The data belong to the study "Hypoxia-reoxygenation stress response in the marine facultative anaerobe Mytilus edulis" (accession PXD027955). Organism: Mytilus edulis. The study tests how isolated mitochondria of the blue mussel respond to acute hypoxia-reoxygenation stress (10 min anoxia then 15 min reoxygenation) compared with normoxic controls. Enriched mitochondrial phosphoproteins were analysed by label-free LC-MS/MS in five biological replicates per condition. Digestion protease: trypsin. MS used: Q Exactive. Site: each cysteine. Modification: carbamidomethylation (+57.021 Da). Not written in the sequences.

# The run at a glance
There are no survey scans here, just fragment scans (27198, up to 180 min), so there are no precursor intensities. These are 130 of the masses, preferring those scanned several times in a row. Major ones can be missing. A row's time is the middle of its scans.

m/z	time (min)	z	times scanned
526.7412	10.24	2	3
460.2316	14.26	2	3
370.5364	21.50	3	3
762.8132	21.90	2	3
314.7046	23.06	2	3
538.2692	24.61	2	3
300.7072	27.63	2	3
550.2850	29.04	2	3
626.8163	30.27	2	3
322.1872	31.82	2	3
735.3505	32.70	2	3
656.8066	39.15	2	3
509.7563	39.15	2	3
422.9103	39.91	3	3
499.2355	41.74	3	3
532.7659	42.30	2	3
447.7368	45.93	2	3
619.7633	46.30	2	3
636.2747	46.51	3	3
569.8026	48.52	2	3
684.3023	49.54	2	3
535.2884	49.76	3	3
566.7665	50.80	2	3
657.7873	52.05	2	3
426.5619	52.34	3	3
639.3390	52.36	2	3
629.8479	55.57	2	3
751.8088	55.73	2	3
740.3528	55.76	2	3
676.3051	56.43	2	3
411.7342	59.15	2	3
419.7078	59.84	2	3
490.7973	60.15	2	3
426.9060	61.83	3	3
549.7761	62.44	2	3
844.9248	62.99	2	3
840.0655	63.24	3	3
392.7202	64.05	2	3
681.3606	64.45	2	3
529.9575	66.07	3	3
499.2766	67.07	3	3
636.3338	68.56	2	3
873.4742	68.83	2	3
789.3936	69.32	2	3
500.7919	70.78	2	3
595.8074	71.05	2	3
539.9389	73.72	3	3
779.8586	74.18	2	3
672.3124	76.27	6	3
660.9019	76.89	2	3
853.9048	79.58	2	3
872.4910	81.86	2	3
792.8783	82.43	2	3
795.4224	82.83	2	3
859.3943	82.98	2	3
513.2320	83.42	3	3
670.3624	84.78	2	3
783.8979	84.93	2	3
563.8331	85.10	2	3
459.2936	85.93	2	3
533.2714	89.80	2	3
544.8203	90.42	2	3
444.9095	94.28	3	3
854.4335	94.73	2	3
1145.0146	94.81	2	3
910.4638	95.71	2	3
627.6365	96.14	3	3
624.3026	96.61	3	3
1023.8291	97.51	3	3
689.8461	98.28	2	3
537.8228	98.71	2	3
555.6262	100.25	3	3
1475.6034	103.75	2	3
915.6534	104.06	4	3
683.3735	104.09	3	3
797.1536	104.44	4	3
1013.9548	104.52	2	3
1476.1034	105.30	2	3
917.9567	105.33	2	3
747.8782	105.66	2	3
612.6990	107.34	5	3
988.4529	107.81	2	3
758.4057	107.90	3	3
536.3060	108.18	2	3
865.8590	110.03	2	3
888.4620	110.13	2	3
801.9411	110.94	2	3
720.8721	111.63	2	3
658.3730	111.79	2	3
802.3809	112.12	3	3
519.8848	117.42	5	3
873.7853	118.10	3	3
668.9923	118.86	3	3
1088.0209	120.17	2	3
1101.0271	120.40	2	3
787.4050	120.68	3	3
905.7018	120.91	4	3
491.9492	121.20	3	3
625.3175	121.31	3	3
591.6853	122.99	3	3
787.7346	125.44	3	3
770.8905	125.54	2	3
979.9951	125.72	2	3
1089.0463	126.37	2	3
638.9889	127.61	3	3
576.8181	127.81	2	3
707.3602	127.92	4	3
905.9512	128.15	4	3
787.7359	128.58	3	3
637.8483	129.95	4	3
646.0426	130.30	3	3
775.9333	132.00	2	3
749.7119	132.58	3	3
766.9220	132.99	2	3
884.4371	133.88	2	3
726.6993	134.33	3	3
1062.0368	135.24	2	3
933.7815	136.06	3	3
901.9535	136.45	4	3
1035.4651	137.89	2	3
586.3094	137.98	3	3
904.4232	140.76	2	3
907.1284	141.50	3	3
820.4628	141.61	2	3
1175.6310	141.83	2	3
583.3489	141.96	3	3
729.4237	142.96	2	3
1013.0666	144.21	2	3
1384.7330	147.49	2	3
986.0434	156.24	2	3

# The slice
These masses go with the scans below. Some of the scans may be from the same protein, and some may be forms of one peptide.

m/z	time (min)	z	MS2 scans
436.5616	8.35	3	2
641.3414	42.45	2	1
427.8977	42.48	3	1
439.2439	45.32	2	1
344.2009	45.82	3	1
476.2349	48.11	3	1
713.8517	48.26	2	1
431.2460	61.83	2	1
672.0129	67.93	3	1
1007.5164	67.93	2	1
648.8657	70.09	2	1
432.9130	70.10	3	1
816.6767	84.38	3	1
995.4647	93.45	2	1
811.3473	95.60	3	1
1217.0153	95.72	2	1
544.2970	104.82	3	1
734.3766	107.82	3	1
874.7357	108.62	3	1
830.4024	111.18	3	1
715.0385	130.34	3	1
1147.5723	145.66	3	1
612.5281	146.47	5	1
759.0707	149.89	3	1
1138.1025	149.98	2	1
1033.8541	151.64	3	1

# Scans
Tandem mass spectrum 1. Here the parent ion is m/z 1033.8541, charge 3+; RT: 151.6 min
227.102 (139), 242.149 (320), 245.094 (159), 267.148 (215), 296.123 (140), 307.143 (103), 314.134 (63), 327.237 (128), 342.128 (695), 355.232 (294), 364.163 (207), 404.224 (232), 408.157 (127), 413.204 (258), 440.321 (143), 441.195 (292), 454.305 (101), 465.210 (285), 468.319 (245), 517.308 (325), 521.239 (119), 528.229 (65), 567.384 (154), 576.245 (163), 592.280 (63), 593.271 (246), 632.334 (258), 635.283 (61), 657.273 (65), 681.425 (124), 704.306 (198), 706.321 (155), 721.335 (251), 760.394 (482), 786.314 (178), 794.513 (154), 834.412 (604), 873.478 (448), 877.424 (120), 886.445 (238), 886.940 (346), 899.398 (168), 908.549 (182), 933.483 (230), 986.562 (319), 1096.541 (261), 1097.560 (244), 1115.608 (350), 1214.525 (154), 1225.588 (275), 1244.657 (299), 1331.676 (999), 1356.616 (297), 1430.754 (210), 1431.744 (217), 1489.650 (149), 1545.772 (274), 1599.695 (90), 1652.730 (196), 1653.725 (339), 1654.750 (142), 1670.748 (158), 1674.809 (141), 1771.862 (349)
Fragment ions: {"307.143": "y2 +CK", "364.163": "y3 +G", "465.210": "y4 +T", "593.271": "y5 +Q", "721.335": "y6 +Q", "834.412": "y7 +L", "933.483": "y8 +V", "1096.541": "y9 +Y", "1225.588": "y10 +E", "1356.616": "y11 +M", "1599.695": "y13 +NE", "1670.748": "y14 +A", "242.149": "b3 +AGI", "355.232": "b4 +I", "468.319": "b5 +L", "567.384": "b6 +V", "681.425": "b7 +N", "794.513": "b8 +I", "908.549": "b9 +N", "576.245": "y5-NH3", "704.306": "y6-NH3", "1652.730": "y14-H2O", "1653.725": "y14-NH3", "327.237": "a4", "440.321": "a5", "408.157": "internal-PM[Oxidation]Y", "521.239": "internal-PM[Oxidation]YI", "592.280": "internal-PM[Oxidation]YIA", "706.321": "internal-PM[Oxidation]YIAN"}
Top hit: AGIILVNINPM[Oxidation]YIANEMEYVLQQTGCK as its M+1 isotope
Match confidence: confident

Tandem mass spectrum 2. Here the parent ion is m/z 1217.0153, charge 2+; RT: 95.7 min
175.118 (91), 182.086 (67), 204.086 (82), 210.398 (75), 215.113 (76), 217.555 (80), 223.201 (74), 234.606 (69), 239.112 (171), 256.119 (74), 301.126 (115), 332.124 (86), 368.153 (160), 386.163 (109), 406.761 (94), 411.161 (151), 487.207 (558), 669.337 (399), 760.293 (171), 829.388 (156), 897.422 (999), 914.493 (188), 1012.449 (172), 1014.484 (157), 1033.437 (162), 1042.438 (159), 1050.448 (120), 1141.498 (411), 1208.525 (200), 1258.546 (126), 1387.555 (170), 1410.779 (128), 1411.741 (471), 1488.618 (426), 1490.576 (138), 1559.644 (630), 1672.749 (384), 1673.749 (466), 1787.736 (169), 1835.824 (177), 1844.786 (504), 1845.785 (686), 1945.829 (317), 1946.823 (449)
Fragment ions: {"175.118": "y1 +R", "897.422": "y8", "1012.449": "y9 +D", "1141.498": "y10 +E", "1387.555": "y12 +MD", "1488.618": "y13 +T", "1559.644": "y14 +A", "1672.749": "y15 +I", "1787.736": "y16 +D", "1844.786": "y17 +G", "1945.829": "y18 +T", "487.207": "b3 +WYH", "760.293": "b6 +TGD", "215.113": "y2-NH3", "1033.437": "y19-NH3^2", "239.112": "internal-HT", "301.126": "internal-YH", "411.161": "internal-HTGD", "1673.749": "y15+i", "1845.785": "y17+i", "1946.823": "y18+i"}
Top hit: WYHTGDIATMDEDGYCSVVGR as its M+1 isotope
Match confidence: confident

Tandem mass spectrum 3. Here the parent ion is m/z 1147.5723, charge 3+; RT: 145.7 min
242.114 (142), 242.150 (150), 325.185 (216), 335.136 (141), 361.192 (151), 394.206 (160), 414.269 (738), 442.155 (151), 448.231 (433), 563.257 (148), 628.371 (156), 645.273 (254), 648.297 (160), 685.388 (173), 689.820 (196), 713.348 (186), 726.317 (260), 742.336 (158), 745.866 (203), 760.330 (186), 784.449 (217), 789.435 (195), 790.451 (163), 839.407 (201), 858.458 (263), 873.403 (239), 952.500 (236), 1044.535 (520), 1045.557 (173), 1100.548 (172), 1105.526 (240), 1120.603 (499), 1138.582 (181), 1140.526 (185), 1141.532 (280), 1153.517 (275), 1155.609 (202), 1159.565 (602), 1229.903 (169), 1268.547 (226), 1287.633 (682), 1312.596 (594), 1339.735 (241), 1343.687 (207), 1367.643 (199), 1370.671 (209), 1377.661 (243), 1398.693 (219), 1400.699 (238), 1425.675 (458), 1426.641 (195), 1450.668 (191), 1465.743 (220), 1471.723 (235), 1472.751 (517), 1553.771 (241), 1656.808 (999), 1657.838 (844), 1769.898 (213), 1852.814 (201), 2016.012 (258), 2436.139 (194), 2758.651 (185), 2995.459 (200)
Fragment ions: {"628.371": "y5", "858.458": "y7 +TE", "1044.535": "y8 +W", "1159.565": "y9 +D", "1287.633": "y10 +Q", "1400.699": "y11 +L", "1471.723": "y12 +A", "1656.808": "y14 +GQ", "1769.898": "y15 +I", "645.273": "b5", "1312.596": "b12", "1425.675": "b13 +L", "713.348": "b13^2", "1141.532": "precursor-NH3^3"}
Top hit: WSYAHGPSDTPLLGSTIGQALQDWTELRPDK as its M+1 isotope
Match confidence: fairly confident

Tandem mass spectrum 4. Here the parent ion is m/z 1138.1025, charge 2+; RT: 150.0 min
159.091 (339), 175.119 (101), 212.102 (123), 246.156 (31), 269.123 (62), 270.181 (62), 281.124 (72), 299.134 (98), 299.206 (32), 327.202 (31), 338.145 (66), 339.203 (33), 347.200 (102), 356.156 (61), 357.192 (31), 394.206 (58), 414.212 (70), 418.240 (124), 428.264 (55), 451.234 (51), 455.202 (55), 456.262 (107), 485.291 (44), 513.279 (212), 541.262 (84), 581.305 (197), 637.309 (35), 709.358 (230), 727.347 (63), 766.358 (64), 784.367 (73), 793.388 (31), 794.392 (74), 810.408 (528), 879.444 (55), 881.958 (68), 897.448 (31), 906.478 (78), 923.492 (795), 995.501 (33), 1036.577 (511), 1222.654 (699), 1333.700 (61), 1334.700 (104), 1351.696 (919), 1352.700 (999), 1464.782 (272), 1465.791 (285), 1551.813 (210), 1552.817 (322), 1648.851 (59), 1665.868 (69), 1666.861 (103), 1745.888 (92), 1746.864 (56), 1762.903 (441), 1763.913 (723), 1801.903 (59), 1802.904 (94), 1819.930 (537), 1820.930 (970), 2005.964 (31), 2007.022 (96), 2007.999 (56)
Fragment ions: {"175.119": "y1 +R", "246.156": "y2 +A", "347.200": "y3 +T", "418.240": "y4 +A", "581.305": "y5 +Y", "709.358": "y6 +Q", "810.408": "y7 +T", "923.492": "y8 +L", "1036.577": "y9 +I", "1222.654": "y10 +W", "1351.696": "y11 +E", "1464.782": "y12 +I", "1551.813": "y13 +S", "1665.868": "y14 +N", "1762.903": "y15 +P", "881.958": "y15^2", "1819.930": "y16 +G", "270.181": "b3 +VGI", "456.262": "b4 +W", "513.279": "b5 +G", "1352.700": "b12", "1465.791": "b13 +L", "1745.888": "y15-NH3", "1802.904": "y16-NH3", "906.478": "b9-H2O", "428.264": "a4", "212.102": "internal-PN", "269.123": "internal-GPN", "281.124": "internal-PNS-H2O", "299.134": "internal-PNS", "356.156": "internal-GPNS", "357.192": "internal-GIW", "414.212": "internal-GIWG", "455.202": "internal-WGPN", "541.262": "internal-PNSIE", "159.091": "immonium W", "1552.817": "y13+i", "1666.861": "y14+i", "1763.913": "y15+i", "1820.930": "y16+i"}
Top hit: VGIWGPNSIEWILTQYATAR
Match confidence: fairly confident

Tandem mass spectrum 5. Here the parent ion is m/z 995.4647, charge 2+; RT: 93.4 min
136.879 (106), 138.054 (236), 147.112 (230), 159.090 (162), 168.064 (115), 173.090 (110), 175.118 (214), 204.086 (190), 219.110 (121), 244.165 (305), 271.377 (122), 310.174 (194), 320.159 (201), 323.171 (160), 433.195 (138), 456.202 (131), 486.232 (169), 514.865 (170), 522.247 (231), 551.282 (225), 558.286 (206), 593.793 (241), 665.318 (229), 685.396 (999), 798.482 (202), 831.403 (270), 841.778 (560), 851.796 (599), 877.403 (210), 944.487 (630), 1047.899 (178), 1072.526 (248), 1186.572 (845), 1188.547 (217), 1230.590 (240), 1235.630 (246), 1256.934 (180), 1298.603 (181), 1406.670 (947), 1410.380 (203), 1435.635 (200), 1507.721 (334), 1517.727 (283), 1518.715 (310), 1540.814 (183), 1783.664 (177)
Fragment ions: {"147.112": "y1 +K", "244.165": "y2 +P", "558.286": "y5 +NEA", "831.403": "y7 +CI", "944.487": "y8 +L", "1072.526": "y9 +Q", "1235.630": "y10 +Y", "1406.670": "y12 +GN", "1507.721": "y13 +T", "173.090": "b2 +TA", "320.159": "b3 +F"}
Top hit: TAFYTGNYQLCINEAPK
Match confidence: fairly confident

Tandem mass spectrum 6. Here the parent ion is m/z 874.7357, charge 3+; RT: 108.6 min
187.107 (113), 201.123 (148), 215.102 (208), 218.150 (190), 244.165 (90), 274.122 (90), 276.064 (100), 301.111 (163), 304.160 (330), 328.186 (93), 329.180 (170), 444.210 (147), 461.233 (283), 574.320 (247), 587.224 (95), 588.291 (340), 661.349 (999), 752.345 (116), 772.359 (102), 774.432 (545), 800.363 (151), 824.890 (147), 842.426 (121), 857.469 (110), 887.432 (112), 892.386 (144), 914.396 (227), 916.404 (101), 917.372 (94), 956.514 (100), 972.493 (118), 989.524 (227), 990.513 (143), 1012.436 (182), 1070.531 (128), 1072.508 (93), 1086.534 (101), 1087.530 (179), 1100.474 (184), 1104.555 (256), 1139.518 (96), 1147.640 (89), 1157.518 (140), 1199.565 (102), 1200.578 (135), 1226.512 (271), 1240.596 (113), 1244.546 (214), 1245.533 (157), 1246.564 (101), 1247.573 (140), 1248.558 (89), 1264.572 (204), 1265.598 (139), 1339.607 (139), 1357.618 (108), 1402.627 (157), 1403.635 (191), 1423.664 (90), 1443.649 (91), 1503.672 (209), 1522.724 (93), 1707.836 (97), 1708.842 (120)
Fragment ions: none
Top hit: no reliable match

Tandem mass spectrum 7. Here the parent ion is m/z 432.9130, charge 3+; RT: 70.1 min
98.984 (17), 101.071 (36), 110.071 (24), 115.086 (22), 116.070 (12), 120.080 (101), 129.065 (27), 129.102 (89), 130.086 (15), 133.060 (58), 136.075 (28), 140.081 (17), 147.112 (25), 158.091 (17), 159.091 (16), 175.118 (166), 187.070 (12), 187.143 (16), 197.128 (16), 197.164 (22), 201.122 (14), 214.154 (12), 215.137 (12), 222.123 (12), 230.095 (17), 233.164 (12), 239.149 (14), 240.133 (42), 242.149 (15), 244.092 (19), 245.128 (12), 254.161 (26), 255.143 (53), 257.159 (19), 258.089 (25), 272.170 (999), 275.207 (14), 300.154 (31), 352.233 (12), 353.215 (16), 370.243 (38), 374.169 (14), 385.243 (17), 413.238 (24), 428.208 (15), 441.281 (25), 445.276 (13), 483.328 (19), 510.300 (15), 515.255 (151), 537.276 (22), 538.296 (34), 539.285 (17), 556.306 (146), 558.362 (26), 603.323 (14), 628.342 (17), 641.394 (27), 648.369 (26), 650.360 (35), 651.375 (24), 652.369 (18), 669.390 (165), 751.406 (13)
Fragment ions: {"175.118": "y1 +R", "272.170": "y2 +P", "515.255": "y5 +GAD", "628.342": "y6 +I", "257.159": "b2 +KQ", "370.243": "b3 +I", "441.281": "b4 +A", "556.306": "b5 +D", "669.390": "b6 +L", "158.091": "y1-NH3", "254.161": "y2-H2O", "255.143": "y2-NH3", "239.149": "b2-H2O", "240.133": "b2-NH3", "120.080": "b2-H2O^2", "352.233": "b3-H2O", "353.215": "b3-NH3", "538.296": "b5-H2O", "539.285": "b5-NH3", "651.375": "b6-H2O", "652.369": "b6-NH3", "641.394": "a6", "129.065": "internal-GA", "187.070": "internal-AD", "214.154": "internal-QI-CO", "242.149": "internal-QI", "244.092": "internal-GAD", "300.154": "internal-IAD", "413.238": "internal-IADL", "101.071": "immonium Q"}
Top hit: KQIADLIGADPR
Match confidence: confident

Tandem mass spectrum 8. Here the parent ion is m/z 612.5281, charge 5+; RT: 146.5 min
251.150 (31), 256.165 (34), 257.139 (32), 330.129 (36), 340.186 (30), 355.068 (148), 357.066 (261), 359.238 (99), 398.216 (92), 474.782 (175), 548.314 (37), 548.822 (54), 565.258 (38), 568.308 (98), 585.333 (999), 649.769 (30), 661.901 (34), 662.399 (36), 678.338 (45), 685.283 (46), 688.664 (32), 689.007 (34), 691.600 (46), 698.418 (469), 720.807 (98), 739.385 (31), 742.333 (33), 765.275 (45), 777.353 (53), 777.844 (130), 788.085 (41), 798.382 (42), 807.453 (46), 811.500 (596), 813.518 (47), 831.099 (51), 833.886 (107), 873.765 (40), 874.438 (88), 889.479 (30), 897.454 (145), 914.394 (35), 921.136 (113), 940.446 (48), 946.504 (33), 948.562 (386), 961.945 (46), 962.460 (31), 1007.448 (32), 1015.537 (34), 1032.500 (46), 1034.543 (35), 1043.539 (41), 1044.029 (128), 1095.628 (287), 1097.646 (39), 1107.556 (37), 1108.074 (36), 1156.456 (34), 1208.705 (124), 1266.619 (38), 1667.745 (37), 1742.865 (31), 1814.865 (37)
Fragment ions: {"359.238": "y3 +LAR", "585.333": "y5 +PE", "698.418": "y6 +I", "811.500": "y7 +L", "948.562": "y8 +H", "474.782": "y8^2", "1095.628": "y9 +F", "548.314": "y9^2", "1208.705": "y10 +L", "807.453": "y13^2 +YEI", "946.504": "y15^2 +DY", "1043.539": "y17^2 +GH", "873.765": "y21^3", "897.454": "y22^3 +A", "921.136": "y23^3 +A", "568.308": "y5-NH3", "1034.543": "y17-H2O^2", "251.150": "internal-HL", "256.165": "internal-IAA", "330.129": "internal-AEE", "340.186": "internal-IPE", "398.216": "internal-LFH"}
Top hit: AIIAAEEFKGHDYYEILFHLIPELAR
Match confidence: confident

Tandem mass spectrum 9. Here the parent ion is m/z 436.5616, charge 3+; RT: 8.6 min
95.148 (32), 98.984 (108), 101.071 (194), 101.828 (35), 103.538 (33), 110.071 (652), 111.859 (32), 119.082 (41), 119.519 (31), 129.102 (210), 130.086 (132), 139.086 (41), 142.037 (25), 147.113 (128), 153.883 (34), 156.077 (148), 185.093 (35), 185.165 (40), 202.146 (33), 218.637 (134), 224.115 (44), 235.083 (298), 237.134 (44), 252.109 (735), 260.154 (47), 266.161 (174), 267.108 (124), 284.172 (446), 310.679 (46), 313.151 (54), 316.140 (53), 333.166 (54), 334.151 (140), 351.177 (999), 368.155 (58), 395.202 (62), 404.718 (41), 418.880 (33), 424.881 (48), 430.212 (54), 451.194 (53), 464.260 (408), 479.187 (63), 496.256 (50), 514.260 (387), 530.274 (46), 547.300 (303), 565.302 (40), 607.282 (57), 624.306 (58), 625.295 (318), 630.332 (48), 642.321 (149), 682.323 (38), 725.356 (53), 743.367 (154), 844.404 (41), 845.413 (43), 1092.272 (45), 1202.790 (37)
Fragment ions: {"147.113": "y1 +K", "284.172": "y2 +H", "514.260": "y4 +TE", "642.321": "y5 +Q", "743.367": "y6 +T", "252.109": "b2 +NH", "351.177": "b3 +V", "464.260": "b4 +I", "565.302": "b5 +T", "129.102": "y1-H2O", "130.086": "y1-NH3", "266.161": "y2-H2O", "395.202": "y3-H2O", "496.256": "y4-H2O", "624.306": "y5-H2O", "625.295": "y5-NH3", "313.151": "y5-NH3^2", "725.356": "y6-H2O", "235.083": "b2-NH3", "333.166": "b3-H2O", "334.151": "b3-NH3", "547.300": "b5-H2O", "224.115": "a2", "237.134": "internal-HV", "267.108": "internal-EH", "368.155": "internal-TEH", "101.071": "immonium Q", "110.071": "immonium H"}
Top hit: NHVITTQTEHK
Match confidence: confident

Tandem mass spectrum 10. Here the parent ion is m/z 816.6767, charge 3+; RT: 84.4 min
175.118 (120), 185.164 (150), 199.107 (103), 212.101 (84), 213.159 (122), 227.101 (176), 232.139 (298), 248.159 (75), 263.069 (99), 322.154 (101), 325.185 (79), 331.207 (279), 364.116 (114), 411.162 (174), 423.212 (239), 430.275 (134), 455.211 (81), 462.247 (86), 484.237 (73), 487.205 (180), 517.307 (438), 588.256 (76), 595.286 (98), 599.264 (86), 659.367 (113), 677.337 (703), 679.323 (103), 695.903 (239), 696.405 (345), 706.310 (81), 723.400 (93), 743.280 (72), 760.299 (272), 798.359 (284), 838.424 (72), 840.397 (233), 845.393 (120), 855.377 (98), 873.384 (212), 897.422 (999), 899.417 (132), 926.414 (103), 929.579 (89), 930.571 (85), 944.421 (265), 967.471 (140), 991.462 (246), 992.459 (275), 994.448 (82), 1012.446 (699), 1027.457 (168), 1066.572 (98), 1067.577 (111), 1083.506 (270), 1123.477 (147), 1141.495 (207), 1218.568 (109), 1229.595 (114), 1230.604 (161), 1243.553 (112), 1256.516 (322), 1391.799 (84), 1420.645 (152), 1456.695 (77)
Fragment ions: {"175.118": "y1 +R", "232.139": "y2 +G", "331.207": "y3 +V", "430.275": "y4 +V", "517.307": "y5 +S", "677.337": "y6 +C", "840.397": "y7 +Y", "897.422": "y8 +G", "1012.446": "y9 +D", "1141.495": "y10 +E", "1256.516": "y11 +D", "487.205": "b3 +WYH", "588.256": "b4 +T", "760.299": "b6 +GD", "873.384": "b7 +I", "944.421": "b8 +A", "1123.477": "y10-H2O", "855.377": "b7-H2O", "926.414": "b8-H2O", "1027.457": "b9-H2O", "322.154": "a2", "845.393": "a7", "263.069": "internal-M[Oxidation]D", "364.116": "internal-TM[Oxidation]D", "411.162": "internal-HTGD"}
Top hit: WYHTGDIATM[Oxidation]DEDGYCSVVGR
Match confidence: confident

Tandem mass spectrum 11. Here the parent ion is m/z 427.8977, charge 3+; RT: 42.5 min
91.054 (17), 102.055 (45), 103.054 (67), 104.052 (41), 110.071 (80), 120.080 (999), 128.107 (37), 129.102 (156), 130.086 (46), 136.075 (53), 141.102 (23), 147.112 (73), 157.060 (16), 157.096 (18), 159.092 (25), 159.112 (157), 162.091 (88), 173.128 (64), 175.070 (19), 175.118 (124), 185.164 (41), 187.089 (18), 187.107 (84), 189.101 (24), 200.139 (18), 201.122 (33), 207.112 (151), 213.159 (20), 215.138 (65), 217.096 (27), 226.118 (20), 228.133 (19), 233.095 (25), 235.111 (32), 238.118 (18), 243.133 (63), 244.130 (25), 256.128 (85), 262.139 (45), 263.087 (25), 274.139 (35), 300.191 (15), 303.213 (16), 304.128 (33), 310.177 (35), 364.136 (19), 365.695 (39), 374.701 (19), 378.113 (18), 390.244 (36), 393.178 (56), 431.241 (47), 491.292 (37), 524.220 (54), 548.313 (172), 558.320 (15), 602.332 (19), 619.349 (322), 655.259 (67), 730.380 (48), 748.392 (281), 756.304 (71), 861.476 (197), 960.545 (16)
Fragment ions: {"175.118": "y1 +R", "303.213": "y2 +K", "390.244": "y3 +S", "491.292": "y4 +T", "548.313": "y5 +G", "619.349": "y6 +A", "310.177": "y6^2", "748.392": "y7 +E", "374.701": "y7^2", "861.476": "y8 +L", "431.241": "y8^2", "960.545": "y9 +V", "730.380": "y7-H2O", "365.695": "y7-H2O^2", "217.096": "b2-H2O", "304.128": "b3-H2O", "207.112": "a2", "157.060": "internal-SS-H2O", "159.112": "internal-SV-CO", "175.070": "internal-SS", "185.164": "internal-VL-CO", "187.107": "internal-SV", "213.159": "internal-VL", "215.138": "internal-LE-CO", "243.133": "internal-LE", "256.128": "internal-SSV-H2O", "274.139": "internal-SSV", "300.191": "internal-SVL", "102.055": "immonium E", "120.080": "immonium F"}
Top hit: FSSVLEAGTSKR
Match confidence: confident

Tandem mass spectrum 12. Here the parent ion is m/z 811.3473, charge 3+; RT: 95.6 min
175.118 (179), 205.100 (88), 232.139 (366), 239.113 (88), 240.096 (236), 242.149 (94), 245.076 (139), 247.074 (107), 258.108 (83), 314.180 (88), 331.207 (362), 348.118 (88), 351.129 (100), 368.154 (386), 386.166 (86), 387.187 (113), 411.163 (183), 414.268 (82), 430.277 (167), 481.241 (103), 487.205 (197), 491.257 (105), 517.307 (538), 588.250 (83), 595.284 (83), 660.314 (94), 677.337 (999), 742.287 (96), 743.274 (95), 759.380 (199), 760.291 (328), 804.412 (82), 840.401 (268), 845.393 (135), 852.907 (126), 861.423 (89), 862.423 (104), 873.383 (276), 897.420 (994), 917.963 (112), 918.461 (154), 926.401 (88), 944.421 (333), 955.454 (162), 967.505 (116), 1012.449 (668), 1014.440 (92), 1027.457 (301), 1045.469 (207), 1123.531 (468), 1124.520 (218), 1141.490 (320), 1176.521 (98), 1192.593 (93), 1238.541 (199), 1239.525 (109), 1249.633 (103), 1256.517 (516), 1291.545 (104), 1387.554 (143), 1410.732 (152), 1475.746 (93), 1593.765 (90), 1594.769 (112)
Relative to scan 10, the neutral mass is about 15.99 Da lighter. The peaks in common include that scan's y4, y5, y6, y7, y8, y9, y10 and y11.
Fragment ions: {"175.118": "y1 +R", "232.139": "y2 +G", "331.207": "y3 +V", "430.277": "y4 +V", "517.307": "y5 +S", "677.337": "y6 +C", "840.401": "y7 +Y", "897.420": "y8 +G", "1012.449": "y9 +D", "1141.490": "y10 +E", "1256.517": "y11 +D", "1387.554": "y12 +M", "487.205": "b3 +WYH", "588.250": "b4 +T", "873.383": "b7 +GDI", "944.421": "b8 +A", "1045.469": "b9 +T", "1291.545": "b11 +MD", "314.180": "y3-NH3", "660.314": "y6-NH3", "742.287": "b6-H2O", "1027.457": "b9-H2O", "845.393": "a7", "239.113": "internal-HT", "245.076": "internal-DE", "247.074": "internal-MD", "387.187": "internal-TGDI", "411.163": "internal-HTGD"}
Top hit: WYHTGDIATMDEDGYCSVVGR
Match confidence: confident

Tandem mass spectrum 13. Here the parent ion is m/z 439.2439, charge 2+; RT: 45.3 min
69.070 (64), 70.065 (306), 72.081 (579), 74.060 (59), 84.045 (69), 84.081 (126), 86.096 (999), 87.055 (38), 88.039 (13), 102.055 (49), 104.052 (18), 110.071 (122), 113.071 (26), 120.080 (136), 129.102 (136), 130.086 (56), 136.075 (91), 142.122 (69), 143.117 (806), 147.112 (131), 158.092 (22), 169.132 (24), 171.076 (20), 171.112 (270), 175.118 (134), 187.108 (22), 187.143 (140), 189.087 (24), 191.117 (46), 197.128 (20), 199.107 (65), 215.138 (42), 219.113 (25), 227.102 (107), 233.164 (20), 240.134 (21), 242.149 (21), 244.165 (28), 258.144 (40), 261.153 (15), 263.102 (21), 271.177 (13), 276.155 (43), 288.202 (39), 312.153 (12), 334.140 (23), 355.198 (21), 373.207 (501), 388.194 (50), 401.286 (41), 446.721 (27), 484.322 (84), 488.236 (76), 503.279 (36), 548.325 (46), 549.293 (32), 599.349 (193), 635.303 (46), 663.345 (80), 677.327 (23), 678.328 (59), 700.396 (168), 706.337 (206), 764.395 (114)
Fragment ions: {"175.118": "y1 +R", "288.202": "y2 +I", "401.286": "y3 +I", "548.325": "y4 +M[Oxidation]", "663.345": "y5 +D", "764.395": "y6 +T", "215.138": "b2 +IT", "158.092": "y1-NH3", "271.177": "y2-NH3", "484.322": "y4-CH4SO", "599.349": "y5-CH4SO", "700.396": "y6-CH4SO", "197.128": "b2-H2O", "312.153": "b3-H2O", "187.143": "a2", "74.060": "immonium T", "86.096": "immonium L/I", "88.039": "immonium D", "104.052": "immonium M"}
Top hit: ITDM[Oxidation]IIR
Match confidence: confident

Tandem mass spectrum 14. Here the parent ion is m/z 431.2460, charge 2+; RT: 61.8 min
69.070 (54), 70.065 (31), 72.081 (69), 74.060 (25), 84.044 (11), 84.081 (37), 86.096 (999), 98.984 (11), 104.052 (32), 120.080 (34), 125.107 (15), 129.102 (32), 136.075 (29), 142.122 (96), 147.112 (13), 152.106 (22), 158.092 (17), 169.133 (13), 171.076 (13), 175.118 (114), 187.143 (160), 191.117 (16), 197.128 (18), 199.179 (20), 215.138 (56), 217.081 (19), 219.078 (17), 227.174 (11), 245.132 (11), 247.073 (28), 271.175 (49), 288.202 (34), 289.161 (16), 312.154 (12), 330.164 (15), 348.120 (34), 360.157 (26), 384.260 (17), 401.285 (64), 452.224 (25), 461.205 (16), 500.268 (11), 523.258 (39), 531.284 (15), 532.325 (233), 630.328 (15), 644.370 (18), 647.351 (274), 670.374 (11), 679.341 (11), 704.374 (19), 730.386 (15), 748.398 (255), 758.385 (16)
Relative to scan 13, the neutral mass is about 16.00 Da lighter. Recurring here: scan 13's b2, y1, y2 and y3. Moved by the same mass: that scan's y4 to 532.325, y5 to 647.351, y6 to 748.398.
Fragment ions: {"175.118": "y1 +R", "288.202": "y2 +I", "401.285": "y3 +I", "532.325": "y4 +M", "647.351": "y5 +D", "748.398": "y6 +T", "215.138": "b2 +IT", "330.164": "b3 +D", "461.205": "b4 +M", "158.092": "y1-NH3", "271.175": "y2-NH3", "384.260": "y3-NH3", "630.328": "y5-NH3", "730.386": "y6-H2O", "197.128": "b2-H2O", "312.154": "b3-H2O", "187.143": "a2", "199.179": "internal-II-CO", "217.081": "internal-TD", "219.078": "internal-DM-CO", "227.174": "internal-II", "245.132": "internal-MI", "247.073": "internal-DM", "348.120": "internal-TDM", "360.157": "internal-DMI", "74.060": "immonium T", "86.096": "immonium L/I", "104.052": "immonium M"}
Top hit: ITDMIIR
Match confidence: confident

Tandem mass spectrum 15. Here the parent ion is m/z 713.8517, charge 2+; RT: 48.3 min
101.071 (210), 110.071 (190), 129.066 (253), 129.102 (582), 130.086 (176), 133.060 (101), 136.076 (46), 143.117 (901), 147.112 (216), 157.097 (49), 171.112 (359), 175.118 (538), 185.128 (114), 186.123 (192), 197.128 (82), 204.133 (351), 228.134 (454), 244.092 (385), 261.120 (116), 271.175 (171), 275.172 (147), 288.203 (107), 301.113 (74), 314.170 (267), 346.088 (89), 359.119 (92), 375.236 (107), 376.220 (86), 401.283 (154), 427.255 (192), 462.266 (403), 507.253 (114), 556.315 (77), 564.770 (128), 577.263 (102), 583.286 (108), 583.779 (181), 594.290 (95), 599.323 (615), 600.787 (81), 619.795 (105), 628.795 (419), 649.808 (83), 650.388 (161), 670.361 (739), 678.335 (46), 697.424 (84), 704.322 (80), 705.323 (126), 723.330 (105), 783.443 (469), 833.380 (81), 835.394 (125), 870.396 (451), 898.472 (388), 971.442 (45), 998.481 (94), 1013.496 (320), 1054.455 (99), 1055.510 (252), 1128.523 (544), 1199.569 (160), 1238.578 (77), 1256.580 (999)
Fragment ions: {"175.118": "y1 +R", "288.203": "y2 +I", "375.236": "y3 +S", "462.266": "y4 +S", "599.323": "y5 +H", "670.361": "y6 +A", "783.443": "y7 +L", "898.472": "y8 +D", "1013.496": "y9 +D", "507.253": "y9^2", "1128.523": "y10 +D", "564.770": "y10^2", "1199.569": "y11 +A", "1256.580": "y12 +G", "628.795": "y12^2", "678.335": "y13^2 +V", "171.112": "b2 +AV", "228.134": "b3 +G", "271.175": "y2-NH3", "1238.578": "y12-H2O", "619.795": "y12-H2O^2", "143.117": "a2", "101.071": "internal-GA-CO", "129.066": "internal-GA", "129.102": "internal-VG-CO", "157.097": "internal-VG", "185.128": "internal-LA", "244.092": "internal-GAD", "346.088": "internal-DDD", "359.119": "internal-GADD", "110.071": "immonium H"}
Top hit: AVGADDDLAHSSIR
Match confidence: confident

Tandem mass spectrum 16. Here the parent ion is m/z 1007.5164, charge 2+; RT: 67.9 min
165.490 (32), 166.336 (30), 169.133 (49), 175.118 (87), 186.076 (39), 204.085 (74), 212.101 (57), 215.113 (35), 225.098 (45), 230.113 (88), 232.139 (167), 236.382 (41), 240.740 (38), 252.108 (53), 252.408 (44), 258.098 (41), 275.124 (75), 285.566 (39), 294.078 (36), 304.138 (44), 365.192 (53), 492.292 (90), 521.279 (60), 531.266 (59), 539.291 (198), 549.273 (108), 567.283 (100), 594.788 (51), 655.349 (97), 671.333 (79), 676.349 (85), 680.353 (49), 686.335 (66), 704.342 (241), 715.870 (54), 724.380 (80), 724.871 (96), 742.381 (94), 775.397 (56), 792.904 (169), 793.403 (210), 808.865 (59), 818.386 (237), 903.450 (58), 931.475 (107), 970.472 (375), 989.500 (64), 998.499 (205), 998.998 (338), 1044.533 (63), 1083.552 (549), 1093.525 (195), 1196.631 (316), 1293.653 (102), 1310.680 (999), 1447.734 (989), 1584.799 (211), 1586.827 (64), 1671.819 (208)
Fragment ions: {"175.118": "y1 +R", "232.139": "y2 +G", "492.292": "y4 +FI", "655.349": "y5 +Y", "742.381": "y6 +S", "970.472": "y8 +NN", "1083.552": "y9 +L", "1196.631": "y10 +I", "1310.680": "y11 +N", "1447.734": "y12 +H", "724.380": "y12^2", "1584.799": "y13 +H", "792.904": "y13^2", "1671.819": "y14 +S", "230.113": "b3 +GAT", "567.283": "b6 +LSH", "704.342": "b7 +H", "818.386": "b8 +N", "931.475": "b9 +I", "680.353": "b13^2", "215.113": "y2-NH3", "1293.653": "y11-NH3", "715.870": "y12-NH3^2", "212.101": "b3-H2O", "549.273": "b6-H2O", "686.335": "b7-H2O", "671.333": "b13-H2O^2", "539.291": "a6", "676.349": "a7", "998.499": "precursor-H2O^2", "998.998": "precursor-NH3^2", "225.098": "internal-SH", "252.108": "internal-HN", "275.124": "internal-HH", "365.192": "internal-HNI", "793.403": "y13^2+i"}
Top hit: GATLSHHNILNNSYFIGR
Match confidence: confident

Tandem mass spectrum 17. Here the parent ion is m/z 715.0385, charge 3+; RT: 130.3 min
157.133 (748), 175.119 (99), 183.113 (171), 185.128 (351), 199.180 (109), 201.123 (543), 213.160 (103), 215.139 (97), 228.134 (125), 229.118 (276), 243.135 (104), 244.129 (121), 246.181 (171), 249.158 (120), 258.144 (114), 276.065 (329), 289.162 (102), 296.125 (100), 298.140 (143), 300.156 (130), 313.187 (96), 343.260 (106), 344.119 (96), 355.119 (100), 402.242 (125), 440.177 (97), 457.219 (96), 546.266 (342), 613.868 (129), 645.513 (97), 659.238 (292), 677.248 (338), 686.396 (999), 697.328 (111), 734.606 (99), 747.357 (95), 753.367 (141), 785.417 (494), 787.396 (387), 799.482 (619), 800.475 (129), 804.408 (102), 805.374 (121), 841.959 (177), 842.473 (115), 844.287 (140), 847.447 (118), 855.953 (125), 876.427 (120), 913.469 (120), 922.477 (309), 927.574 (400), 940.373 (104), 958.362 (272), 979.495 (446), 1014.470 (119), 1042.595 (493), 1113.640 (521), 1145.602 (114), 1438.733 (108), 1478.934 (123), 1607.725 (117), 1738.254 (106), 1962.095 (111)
Fragment ions: {"175.119": "y1 +R", "289.162": "y2 +N", "402.242": "y3 +L", "686.396": "y6 +GNL", "799.482": "y7 +L", "927.574": "y8 +K", "1042.595": "y9 +D", "1113.640": "y10 +A", "613.868": "y11^2 +L", "785.417": "y14^2 +NND", "841.959": "y15^2 +L", "979.495": "y17^2 +DC", "185.128": "b2 +AL", "300.156": "b3 +D", "913.469": "y16-NH3^2", "157.133": "a2", "201.123": "internal-LD-CO", "228.134": "internal-LN", "229.118": "internal-LD", "244.129": "internal-DK", "276.065": "internal-DC", "344.119": "internal-NND"}
Top hit: ALDCLNNDLADKLGNLLNR as its M+1 isotope
Match confidence: confident

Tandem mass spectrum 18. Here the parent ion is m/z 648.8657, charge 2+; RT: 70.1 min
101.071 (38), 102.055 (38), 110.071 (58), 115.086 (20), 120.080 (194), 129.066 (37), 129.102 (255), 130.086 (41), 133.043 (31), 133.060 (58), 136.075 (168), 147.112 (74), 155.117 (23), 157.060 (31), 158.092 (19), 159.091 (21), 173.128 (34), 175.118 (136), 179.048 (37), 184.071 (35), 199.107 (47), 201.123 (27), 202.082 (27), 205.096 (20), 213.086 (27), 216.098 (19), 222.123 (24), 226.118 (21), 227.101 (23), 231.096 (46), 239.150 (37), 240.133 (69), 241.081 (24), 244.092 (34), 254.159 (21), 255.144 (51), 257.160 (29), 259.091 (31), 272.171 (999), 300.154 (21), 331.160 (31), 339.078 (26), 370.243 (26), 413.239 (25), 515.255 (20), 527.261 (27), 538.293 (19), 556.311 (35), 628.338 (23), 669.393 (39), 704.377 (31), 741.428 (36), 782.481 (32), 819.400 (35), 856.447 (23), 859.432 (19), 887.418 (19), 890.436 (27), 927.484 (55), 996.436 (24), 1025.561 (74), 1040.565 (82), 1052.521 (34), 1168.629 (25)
Same neutral mass as scan 7, at another charge and at about the same time. Recurring here: scan 7's b2, b3, b5, b6, y1, y2, y5 and y6.
Fragment ions: {"175.118": "y1 +R", "272.171": "y2 +P", "515.255": "y5 +GAD", "628.338": "y6 +I", "741.428": "y7 +L", "856.447": "y8 +D", "927.484": "y9 +A", "1040.565": "y10 +I", "1168.629": "y11 +Q", "257.160": "b2 +KQ", "370.243": "b3 +I", "556.311": "b5 +AD", "669.393": "b6 +L", "782.481": "b7 +I", "1025.561": "b10 +GAD", "158.092": "y1-NH3", "254.159": "y2-H2O", "255.144": "y2-NH3", "239.150": "b2-H2O", "240.133": "b2-NH3", "538.293": "b5-H2O", "129.066": "internal-GA", "213.086": "internal-DP", "244.092": "internal-GAD", "300.154": "internal-IAD", "413.239": "internal-IADL", "101.071": "immonium Q"}
Top hit: KQIADLIGADPR
Match confidence: confident

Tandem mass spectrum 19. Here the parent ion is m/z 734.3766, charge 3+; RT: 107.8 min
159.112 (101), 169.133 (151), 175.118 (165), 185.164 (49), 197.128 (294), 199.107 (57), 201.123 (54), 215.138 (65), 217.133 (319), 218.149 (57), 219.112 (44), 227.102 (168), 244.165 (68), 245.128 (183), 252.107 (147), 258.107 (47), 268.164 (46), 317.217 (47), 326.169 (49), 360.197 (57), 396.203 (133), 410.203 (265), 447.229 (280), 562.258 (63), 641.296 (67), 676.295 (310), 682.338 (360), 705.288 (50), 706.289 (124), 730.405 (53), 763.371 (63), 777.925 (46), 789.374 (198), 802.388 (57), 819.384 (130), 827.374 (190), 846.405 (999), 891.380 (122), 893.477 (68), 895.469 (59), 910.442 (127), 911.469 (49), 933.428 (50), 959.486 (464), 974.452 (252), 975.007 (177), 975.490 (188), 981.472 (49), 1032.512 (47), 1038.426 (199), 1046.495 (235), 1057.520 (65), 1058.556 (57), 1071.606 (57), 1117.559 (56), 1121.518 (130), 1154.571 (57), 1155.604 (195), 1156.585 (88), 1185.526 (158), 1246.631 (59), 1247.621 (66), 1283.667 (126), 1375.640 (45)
Fragment ions: {"175.118": "y1 +R", "360.197": "y4 +GGA", "447.229": "y5 +S", "562.258": "y6 +D", "676.295": "y7 +N", "789.374": "y8 +L", "846.405": "y9 +G", "959.486": "y10 +I", "1058.556": "y11 +V", "1155.604": "y12 +P", "1283.667": "y14 +GA", "245.128": "b2 +IM", "706.289": "b6", "1046.495": "b10", "217.133": "a2", "169.133": "internal-PV-CO", "197.128": "internal-PV", "268.164": "internal-APV"}
Top hit: IMDQAM[Oxidation]LVGAPVIGLNDSGGAR
Match confidence: fairly confident
Runners-up: IM[Oxidation]DQAMLVGAPVIGLNDSGGAR [doubtful]
Localization is not certain.

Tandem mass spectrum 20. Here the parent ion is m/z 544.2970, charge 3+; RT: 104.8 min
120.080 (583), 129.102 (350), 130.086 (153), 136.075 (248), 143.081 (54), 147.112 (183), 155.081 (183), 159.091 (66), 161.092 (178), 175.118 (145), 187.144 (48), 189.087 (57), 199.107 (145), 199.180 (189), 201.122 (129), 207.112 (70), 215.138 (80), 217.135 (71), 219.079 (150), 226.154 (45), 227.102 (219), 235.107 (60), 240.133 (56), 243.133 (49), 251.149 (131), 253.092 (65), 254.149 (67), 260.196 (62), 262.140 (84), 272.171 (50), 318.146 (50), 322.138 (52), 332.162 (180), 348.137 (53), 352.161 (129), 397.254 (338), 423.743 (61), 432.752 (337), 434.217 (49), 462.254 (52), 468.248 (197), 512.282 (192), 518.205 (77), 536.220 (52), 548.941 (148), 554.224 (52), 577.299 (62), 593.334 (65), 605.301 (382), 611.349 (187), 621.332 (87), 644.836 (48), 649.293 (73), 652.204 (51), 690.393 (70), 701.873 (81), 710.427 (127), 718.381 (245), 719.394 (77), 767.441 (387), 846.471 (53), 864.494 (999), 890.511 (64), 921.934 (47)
Fragment ions: {"147.112": "y1 +K", "260.196": "y2 +L", "397.254": "y3 +H", "512.282": "y4 +D", "611.349": "y5 +V", "710.427": "y6 +V", "767.441": "y7 +G", "864.494": "y8 +P", "432.752": "y8^2", "189.087": "b2 +TS", "554.224": "b5 +FSM", "129.102": "y1-H2O", "130.086": "y1-NH3", "593.334": "y5-H2O", "846.471": "y8-H2O", "423.743": "y8-H2O^2", "318.146": "b3-H2O", "536.220": "b5-H2O", "649.293": "b6-H2O", "161.092": "a2", "155.081": "internal-PG", "207.112": "internal-SF-CO", "219.079": "internal-SM", "235.107": "internal-SF", "251.149": "internal-HL", "253.092": "internal-DH", "254.149": "internal-VPG", "322.138": "internal-SFS", "332.162": "internal-SML", "352.161": "internal-VDH", "605.301": "internal-PGVVDH", "120.080": "immonium F"}
Top hit: TSFSMLVPGVVDHLK as its M+1 isotope
Match confidence: confident

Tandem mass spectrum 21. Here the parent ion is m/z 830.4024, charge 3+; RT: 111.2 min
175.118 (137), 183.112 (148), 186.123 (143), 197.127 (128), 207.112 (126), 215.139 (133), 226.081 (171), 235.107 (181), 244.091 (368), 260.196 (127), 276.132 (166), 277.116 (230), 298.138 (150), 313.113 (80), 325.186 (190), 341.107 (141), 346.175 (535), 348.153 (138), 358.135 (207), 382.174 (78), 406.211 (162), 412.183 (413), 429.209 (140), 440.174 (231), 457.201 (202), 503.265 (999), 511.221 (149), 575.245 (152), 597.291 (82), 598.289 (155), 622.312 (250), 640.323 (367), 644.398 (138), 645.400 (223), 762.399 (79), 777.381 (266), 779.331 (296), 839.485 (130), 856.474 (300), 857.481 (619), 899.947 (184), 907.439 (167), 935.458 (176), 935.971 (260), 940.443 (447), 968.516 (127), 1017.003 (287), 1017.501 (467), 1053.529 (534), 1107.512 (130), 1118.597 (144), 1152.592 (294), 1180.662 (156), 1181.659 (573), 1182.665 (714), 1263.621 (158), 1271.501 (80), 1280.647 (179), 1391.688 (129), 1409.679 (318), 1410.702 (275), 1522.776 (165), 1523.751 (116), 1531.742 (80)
Fragment ions: {"406.211": "y3 +CVK", "503.265": "y4 +P", "640.323": "y5 +H", "777.381": "y6 +H", "940.443": "y7 +Y", "1053.529": "y8 +I", "1152.592": "y9 +V", "1280.647": "y10 +Q", "1409.679": "y11 +E", "1522.776": "y12 +I", "899.947": "y14^2 +FE", "935.458": "y15^2 +A", "1017.003": "y16^2 +Y", "244.091": "b3 +GGE", "358.135": "b4 +N", "457.201": "b5 +V", "1263.621": "y10-NH3", "1391.688": "y11-H2O", "226.081": "b3-H2O", "341.107": "b4-NH3", "440.174": "b5-NH3", "1531.742": "b14-H2O", "429.209": "a5", "207.112": "internal-YA-CO", "235.107": "internal-YA", "277.116": "internal-FE", "348.153": "internal-AFE", "382.174": "internal-YAF", "1017.501": "y16^2+i"}
Top hit: GGENVYAFEIEQVIYHHPCVK
Match confidence: confident

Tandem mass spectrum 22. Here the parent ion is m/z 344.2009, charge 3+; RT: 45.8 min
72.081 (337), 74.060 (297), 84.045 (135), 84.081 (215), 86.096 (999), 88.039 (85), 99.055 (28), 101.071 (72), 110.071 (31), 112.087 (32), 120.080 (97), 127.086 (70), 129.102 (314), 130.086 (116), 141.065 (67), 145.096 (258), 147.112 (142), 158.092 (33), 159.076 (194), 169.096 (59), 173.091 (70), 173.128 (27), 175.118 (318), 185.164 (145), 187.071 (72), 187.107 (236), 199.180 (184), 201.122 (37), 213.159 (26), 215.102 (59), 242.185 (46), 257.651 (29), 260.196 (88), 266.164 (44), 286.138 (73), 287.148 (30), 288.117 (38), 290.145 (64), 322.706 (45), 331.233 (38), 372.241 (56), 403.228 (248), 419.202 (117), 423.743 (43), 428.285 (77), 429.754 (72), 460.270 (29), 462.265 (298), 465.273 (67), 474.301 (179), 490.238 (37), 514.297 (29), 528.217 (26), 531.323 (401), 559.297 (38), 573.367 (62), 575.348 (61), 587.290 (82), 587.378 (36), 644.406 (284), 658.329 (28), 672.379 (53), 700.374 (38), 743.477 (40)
Fragment ions: {"175.118": "y1 +R", "290.145": "y2 +D", "403.228": "y3 +L", "531.323": "y4 +K", "266.164": "y4^2", "644.406": "y5 +I", "322.706": "y5^2", "743.477": "y6 +V", "372.241": "y6^2", "429.754": "y7^2 +D", "465.273": "y8^2 +A", "173.091": "b2 +TA", "288.117": "b3 +D", "158.092": "y1-NH3", "514.297": "y4-NH3", "257.651": "y4-NH3^2", "74.060": "a1", "145.096": "a2", "159.076": "internal-AD-CO", "185.164": "internal-VI-CO", "187.071": "internal-AD", "187.107": "internal-DV-CO", "213.159": "internal-VI", "215.102": "internal-DV", "242.185": "internal-IK", "286.138": "internal-ADV", "72.081": "immonium V", "84.081": "immonium K-NH3", "86.096": "immonium L/I", "88.039": "immonium D", "112.087": "immonium R-NH3"}
Top hit: TADVIKLDR
Match confidence: confident

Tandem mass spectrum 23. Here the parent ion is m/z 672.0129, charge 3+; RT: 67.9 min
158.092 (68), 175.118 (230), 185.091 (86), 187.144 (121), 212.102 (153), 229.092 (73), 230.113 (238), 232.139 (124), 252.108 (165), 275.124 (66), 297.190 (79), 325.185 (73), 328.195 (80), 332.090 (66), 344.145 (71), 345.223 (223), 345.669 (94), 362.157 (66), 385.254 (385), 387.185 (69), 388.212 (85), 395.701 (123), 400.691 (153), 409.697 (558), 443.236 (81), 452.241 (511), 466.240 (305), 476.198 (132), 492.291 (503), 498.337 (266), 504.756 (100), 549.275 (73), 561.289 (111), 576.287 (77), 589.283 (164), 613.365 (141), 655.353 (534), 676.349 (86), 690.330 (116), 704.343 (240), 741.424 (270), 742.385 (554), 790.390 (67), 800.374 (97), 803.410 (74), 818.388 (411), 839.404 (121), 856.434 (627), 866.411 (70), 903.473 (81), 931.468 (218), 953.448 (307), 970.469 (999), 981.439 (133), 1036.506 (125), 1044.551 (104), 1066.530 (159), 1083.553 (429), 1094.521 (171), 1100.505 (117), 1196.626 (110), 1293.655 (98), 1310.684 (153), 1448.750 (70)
The same neutral mass as scan 16, at another charge and at about the same time. Shared peaks include that scan's y2, y4, y5, y6, y8, y9, y10 and y11.
Fragment ions: {"175.118": "y1 +R", "232.139": "y2 +G", "345.223": "y3 +I", "492.291": "y4 +F", "655.353": "y5 +Y", "742.385": "y6 +S", "856.434": "y7 +N", "970.469": "y8 +N", "1083.553": "y9 +L", "1196.626": "y10 +I", "1310.684": "y11 +N", "230.113": "b3 +GAT", "704.343": "b7", "818.388": "b8 +N", "409.697": "b8^2", "931.468": "b9 +I", "466.240": "b9^2", "1044.551": "b10 +L", "158.092": "y1-NH3", "328.195": "y3-NH3", "839.404": "y7-NH3", "953.448": "y8-NH3", "1066.530": "y9-NH3", "1293.655": "y11-NH3", "212.102": "b3-H2O", "325.185": "b4-H2O", "549.275": "b6-H2O", "800.374": "b8-H2O", "400.691": "b8-H2O^2", "676.349": "a7", "790.390": "a8", "903.473": "a9", "229.092": "internal-NN", "252.108": "internal-HN", "275.124": "internal-HH", "344.145": "internal-SHH-H2O", "362.157": "internal-SHH", "476.198": "internal-SHHN"}
Top hit: GATLSHHNILNNSYFIGR
Match confidence: confident

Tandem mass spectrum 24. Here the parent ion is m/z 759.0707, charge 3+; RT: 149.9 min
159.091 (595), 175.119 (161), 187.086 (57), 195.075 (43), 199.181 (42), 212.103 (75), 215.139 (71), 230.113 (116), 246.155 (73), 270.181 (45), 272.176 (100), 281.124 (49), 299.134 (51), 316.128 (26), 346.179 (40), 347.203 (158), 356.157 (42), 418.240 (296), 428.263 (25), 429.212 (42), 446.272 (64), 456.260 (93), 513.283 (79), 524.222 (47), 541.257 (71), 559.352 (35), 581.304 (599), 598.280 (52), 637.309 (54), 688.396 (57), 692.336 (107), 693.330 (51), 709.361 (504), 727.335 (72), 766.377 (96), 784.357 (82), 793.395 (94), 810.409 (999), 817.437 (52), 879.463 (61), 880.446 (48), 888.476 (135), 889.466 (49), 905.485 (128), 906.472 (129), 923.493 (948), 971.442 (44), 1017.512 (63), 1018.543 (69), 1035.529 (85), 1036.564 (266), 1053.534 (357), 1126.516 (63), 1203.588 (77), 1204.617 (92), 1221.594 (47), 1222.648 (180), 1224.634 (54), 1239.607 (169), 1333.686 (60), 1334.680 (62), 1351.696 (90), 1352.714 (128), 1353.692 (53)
Same neutral mass as scan 4, at another charge and at about the same time. Shared peaks include that scan's y3, y4, y5, y6, y7, y8, y10 and y11.
Fragment ions: {"175.119": "y1 +R", "246.155": "y2 +A", "347.203": "y3 +T", "418.240": "y4 +A", "581.304": "y5 +Y", "709.361": "y6 +Q", "810.409": "y7 +T", "923.493": "y8 +L", "1222.648": "y10 +WI", "1351.696": "y11 +E", "270.181": "b3 +VGI", "456.260": "b4 +W", "513.283": "b5 +G", "1053.534": "b10", "1239.607": "b11 +W", "692.336": "y6-NH3", "346.179": "y6-H2O^2", "905.485": "y8-H2O", "1333.686": "y11-H2O", "793.395": "b8-H2O", "1035.529": "b10-H2O", "1221.594": "b11-H2O", "1334.680": "b12-H2O", "428.263": "a4", "212.103": "internal-PN", "215.139": "internal-LT", "230.113": "internal-TQ", "281.124": "internal-PNS-H2O", "299.134": "internal-PNS", "316.128": "internal-EW", "356.157": "internal-GPNS", "429.212": "internal-IEW", "541.257": "internal-PNSIE", "727.335": "internal-PNSIEW", "159.091": "immonium W"}
Top hit: VGIWGPNSIEWILTQYATAR
Match confidence: confident

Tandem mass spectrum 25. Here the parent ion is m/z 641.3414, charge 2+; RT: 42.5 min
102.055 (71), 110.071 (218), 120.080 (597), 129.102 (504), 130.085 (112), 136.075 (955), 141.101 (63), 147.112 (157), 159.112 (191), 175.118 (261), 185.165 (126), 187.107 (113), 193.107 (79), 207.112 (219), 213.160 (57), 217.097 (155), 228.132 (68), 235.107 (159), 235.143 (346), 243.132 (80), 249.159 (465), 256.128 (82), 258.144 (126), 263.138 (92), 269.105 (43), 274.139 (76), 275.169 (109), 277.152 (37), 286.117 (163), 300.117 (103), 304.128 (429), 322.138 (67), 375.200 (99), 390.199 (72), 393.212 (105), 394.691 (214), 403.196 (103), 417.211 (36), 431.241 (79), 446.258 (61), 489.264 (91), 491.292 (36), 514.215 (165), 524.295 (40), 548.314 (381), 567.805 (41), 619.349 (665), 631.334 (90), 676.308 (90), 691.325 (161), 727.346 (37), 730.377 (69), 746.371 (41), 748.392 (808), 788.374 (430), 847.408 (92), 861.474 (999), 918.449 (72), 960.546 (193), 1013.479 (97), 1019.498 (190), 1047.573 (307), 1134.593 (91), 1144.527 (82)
The same neutral mass as scan 11, at another charge and at about the same time. Shared peaks include that scan's y1, y4, y5, y6, y7, y8, y8^2 and y9.
Fragment ions: {"175.118": "y1 +R", "491.292": "y4 +TSK", "548.314": "y5 +G", "619.349": "y6 +A", "748.392": "y7 +E", "861.474": "y8 +L", "431.241": "y8^2", "960.546": "y9 +V", "1047.573": "y10 +S", "524.295": "y10^2", "567.805": "y11^2 +S", "235.107": "b2 +FS", "322.138": "b3 +S", "730.377": "y7-H2O", "217.097": "b2-H2O", "304.128": "b3-H2O", "403.196": "b4-H2O", "207.112": "a2", "159.112": "internal-SV-CO", "185.165": "internal-VL-CO", "187.107": "internal-SV", "213.160": "internal-VL", "243.132": "internal-LE", "256.128": "internal-SSV-H2O", "274.139": "internal-SSV", "102.055": "immonium E", "120.080": "immonium F"}
Top hit: FSSVLEAGTSKR
Match confidence: confident

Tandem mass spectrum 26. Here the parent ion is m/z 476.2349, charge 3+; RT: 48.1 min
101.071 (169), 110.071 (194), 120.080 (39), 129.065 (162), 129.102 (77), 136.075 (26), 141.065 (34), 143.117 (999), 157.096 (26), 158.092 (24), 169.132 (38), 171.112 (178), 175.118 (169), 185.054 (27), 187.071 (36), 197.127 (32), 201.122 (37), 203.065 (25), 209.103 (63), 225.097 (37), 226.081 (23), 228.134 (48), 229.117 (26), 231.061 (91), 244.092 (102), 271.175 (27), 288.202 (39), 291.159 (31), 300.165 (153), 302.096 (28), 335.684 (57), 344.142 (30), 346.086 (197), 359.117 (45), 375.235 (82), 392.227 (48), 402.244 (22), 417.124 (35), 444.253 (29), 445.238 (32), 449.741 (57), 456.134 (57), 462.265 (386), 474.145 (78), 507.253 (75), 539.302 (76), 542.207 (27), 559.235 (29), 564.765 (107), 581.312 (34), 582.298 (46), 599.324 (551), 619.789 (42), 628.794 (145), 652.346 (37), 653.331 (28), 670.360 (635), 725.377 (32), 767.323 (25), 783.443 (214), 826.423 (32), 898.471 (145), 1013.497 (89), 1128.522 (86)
The same neutral mass as scan 15, at another charge and at about the same time. The peaks in common include that scan's y6, y7, y8, y9, y9^2, y10, y10^2 and y12^2.
Fragment ions: {"175.118": "y1 +R", "288.202": "y2 +I", "375.235": "y3 +S", "462.265": "y4 +S", "599.324": "y5 +H", "300.165": "y5^2", "670.360": "y6 +A", "335.684": "y6^2", "783.443": "y7 +L", "392.227": "y7^2", "898.471": "y8 +D", "449.741": "y8^2", "1013.497": "y9 +D", "507.253": "y9^2", "1128.522": "y10 +D", "564.765": "y10^2", "628.794": "y12^2 +GA", "171.112": "b2 +AV", "228.134": "b3 +G", "158.092": "y1-NH3", "271.175": "y2-NH3", "444.253": "y4-H2O", "445.238": "y4-NH3", "581.312": "y5-H2O", "582.298": "y5-NH3", "291.159": "y5-H2O^2", "652.346": "y6-H2O", "653.331": "y6-NH3", "619.789": "y12-H2O^2", "143.117": "a2", "101.071": "internal-GA-CO", "129.065": "internal-GA", "129.102": "internal-VG-CO", "157.096": "internal-VG", "187.071": "internal-AD", "201.122": "internal-SI", "203.065": "internal-DD-CO", "209.103": "internal-AH", "225.097": "internal-HS", "229.117": "internal-DL", "231.061": "internal-DD", "244.092": "internal-GAD", "302.096": "internal-ADD", "344.142": "internal-DDL", "346.086": "internal-DDD", "359.117": "internal-GADD", "417.124": "internal-ADDD", "110.071": "immonium H"}
Top hit: AVGADDDLAHSSIR
Match confidence: confident

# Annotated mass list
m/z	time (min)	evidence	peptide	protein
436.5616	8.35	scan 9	NHVITTQTEHK	cysteine desulfurase (A0A8S3T4Y5)
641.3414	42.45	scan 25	FSSVLEAGTSKR	Medium-chain acyl-CoA ligase ACSF2, mitochondrial (A0A8S3R3R6)
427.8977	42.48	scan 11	FSSVLEAGTSKR	Medium-chain acyl-CoA ligase ACSF2, mitochondrial (A0A8S3R3R6)
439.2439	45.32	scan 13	ITDM[Oxidation]IIR	Medium-chain acyl-CoA ligase ACSF2, mitochondrial (A0A8S3R3R6)
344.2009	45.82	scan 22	TADVIKLDR	Medium-chain acyl-CoA ligase ACSF2, mitochondrial (A0A8S3R3R6)
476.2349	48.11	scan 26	AVGADDDLAHSSIR	cysteine desulfurase (A0A8S3T4Y5)
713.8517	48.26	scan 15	AVGADDDLAHSSIR	cysteine desulfurase (A0A8S3T4Y5)
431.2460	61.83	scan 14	ITDMIIR	Medium-chain acyl-CoA ligase ACSF2, mitochondrial (A0A8S3R3R6)
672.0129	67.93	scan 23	GATLSHHNILNNSYFIGR	Medium-chain acyl-CoA ligase ACSF2, mitochondrial (A0A8S3R3R6)
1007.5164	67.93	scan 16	GATLSHHNILNNSYFIGR	Medium-chain acyl-CoA ligase ACSF2, mitochondrial (A0A8S3R3R6)
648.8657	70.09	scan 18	KQIADLIGADPR	cysteine desulfurase (A0A8S3T4Y5)
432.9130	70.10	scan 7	KQIADLIGADPR	cysteine desulfurase (A0A8S3T4Y5)
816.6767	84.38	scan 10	WYHTGDIATM[Oxidation]DEDGYCSVVGR	Medium-chain acyl-CoA ligase ACSF2, mitochondrial (A0A8S3R3R6)
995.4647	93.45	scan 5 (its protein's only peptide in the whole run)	TAFYTGNYQLCINEAPK	Coatomer subunit epsilon (A0A8S3V1B0) (rests on one peptide)
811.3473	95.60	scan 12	WYHTGDIATMDEDGYCSVVGR	Medium-chain acyl-CoA ligase ACSF2, mitochondrial (A0A8S3R3R6)
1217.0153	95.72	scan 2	WYHTGDIATMDEDGYCSVVGR as its M+1 isotope	Medium-chain acyl-CoA ligase ACSF2, mitochondrial (A0A8S3R3R6)
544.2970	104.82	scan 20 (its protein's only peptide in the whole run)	TSFSMLVPGVVDHLK as its M+1 isotope	Isochorismatase-like domain-containing protein (A0A8S3RR43) (rests on one peptide)
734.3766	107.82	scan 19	IMDQAM[Oxidation]LVGAPVIGLNDSGGAR (site uncertain)	Propionyl-CoA carboxylase beta chain, mitochondrial (A0A8S3Q9R1)
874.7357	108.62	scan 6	unlabelled	-
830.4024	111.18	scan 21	GGENVYAFEIEQVIYHHPCVK	Medium-chain acyl-CoA ligase ACSF2, mitochondrial (A0A8S3R3R6)
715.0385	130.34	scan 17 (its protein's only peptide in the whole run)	ALDCLNNDLADKLGNLLNR as its M+1 isotope	Methionine--tRNA ligase, mitochondrial (A0A8S3V6V6) (rests on one peptide)
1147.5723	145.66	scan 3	WSYAHGPSDTPLLGSTIGQALQDWTELRPDK as its M+1 isotope	Medium-chain acyl-CoA ligase ACSF2, mitochondrial (A0A8S3R3R6)
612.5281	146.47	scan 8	AIIAAEEFKGHDYYEILFHLIPELAR	Medium-chain acyl-CoA ligase ACSF2, mitochondrial (A0A8S3R3R6)
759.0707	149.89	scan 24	VGIWGPNSIEWILTQYATAR	Medium-chain acyl-CoA ligase ACSF2, mitochondrial (A0A8S3R3R6)
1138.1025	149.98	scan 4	VGIWGPNSIEWILTQYATAR	Medium-chain acyl-CoA ligase ACSF2, mitochondrial (A0A8S3R3R6)
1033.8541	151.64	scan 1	AGIILVNINPM[Oxidation]YIANEMEYVLQQTGCK as its M+1 isotope	Medium-chain acyl-CoA ligase ACSF2, mitochondrial (A0A8S3R3R6)

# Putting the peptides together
- Scans 1, 2, 3, 4, 8, 10, 11, 12, 13, 14, 16, 21, 22, 23, 24 and 25: 10 peptides of Medium-chain acyl-CoA ligase ACSF2, mitochondrial (MEDL_16277, A0A8S3R3R6). These scans cover residues 708-738, 777-849, 880-891, 922-939 and 1125-1182 of its 1263 residues.
- Scans 7, 9, 15, 18 and 26: 3 peptides of cysteine desulfurase (MEDL_41806, A0A8S3T4Y5). These scans cover residues 110-121, 149-159 and 396-409 of its 439 residues.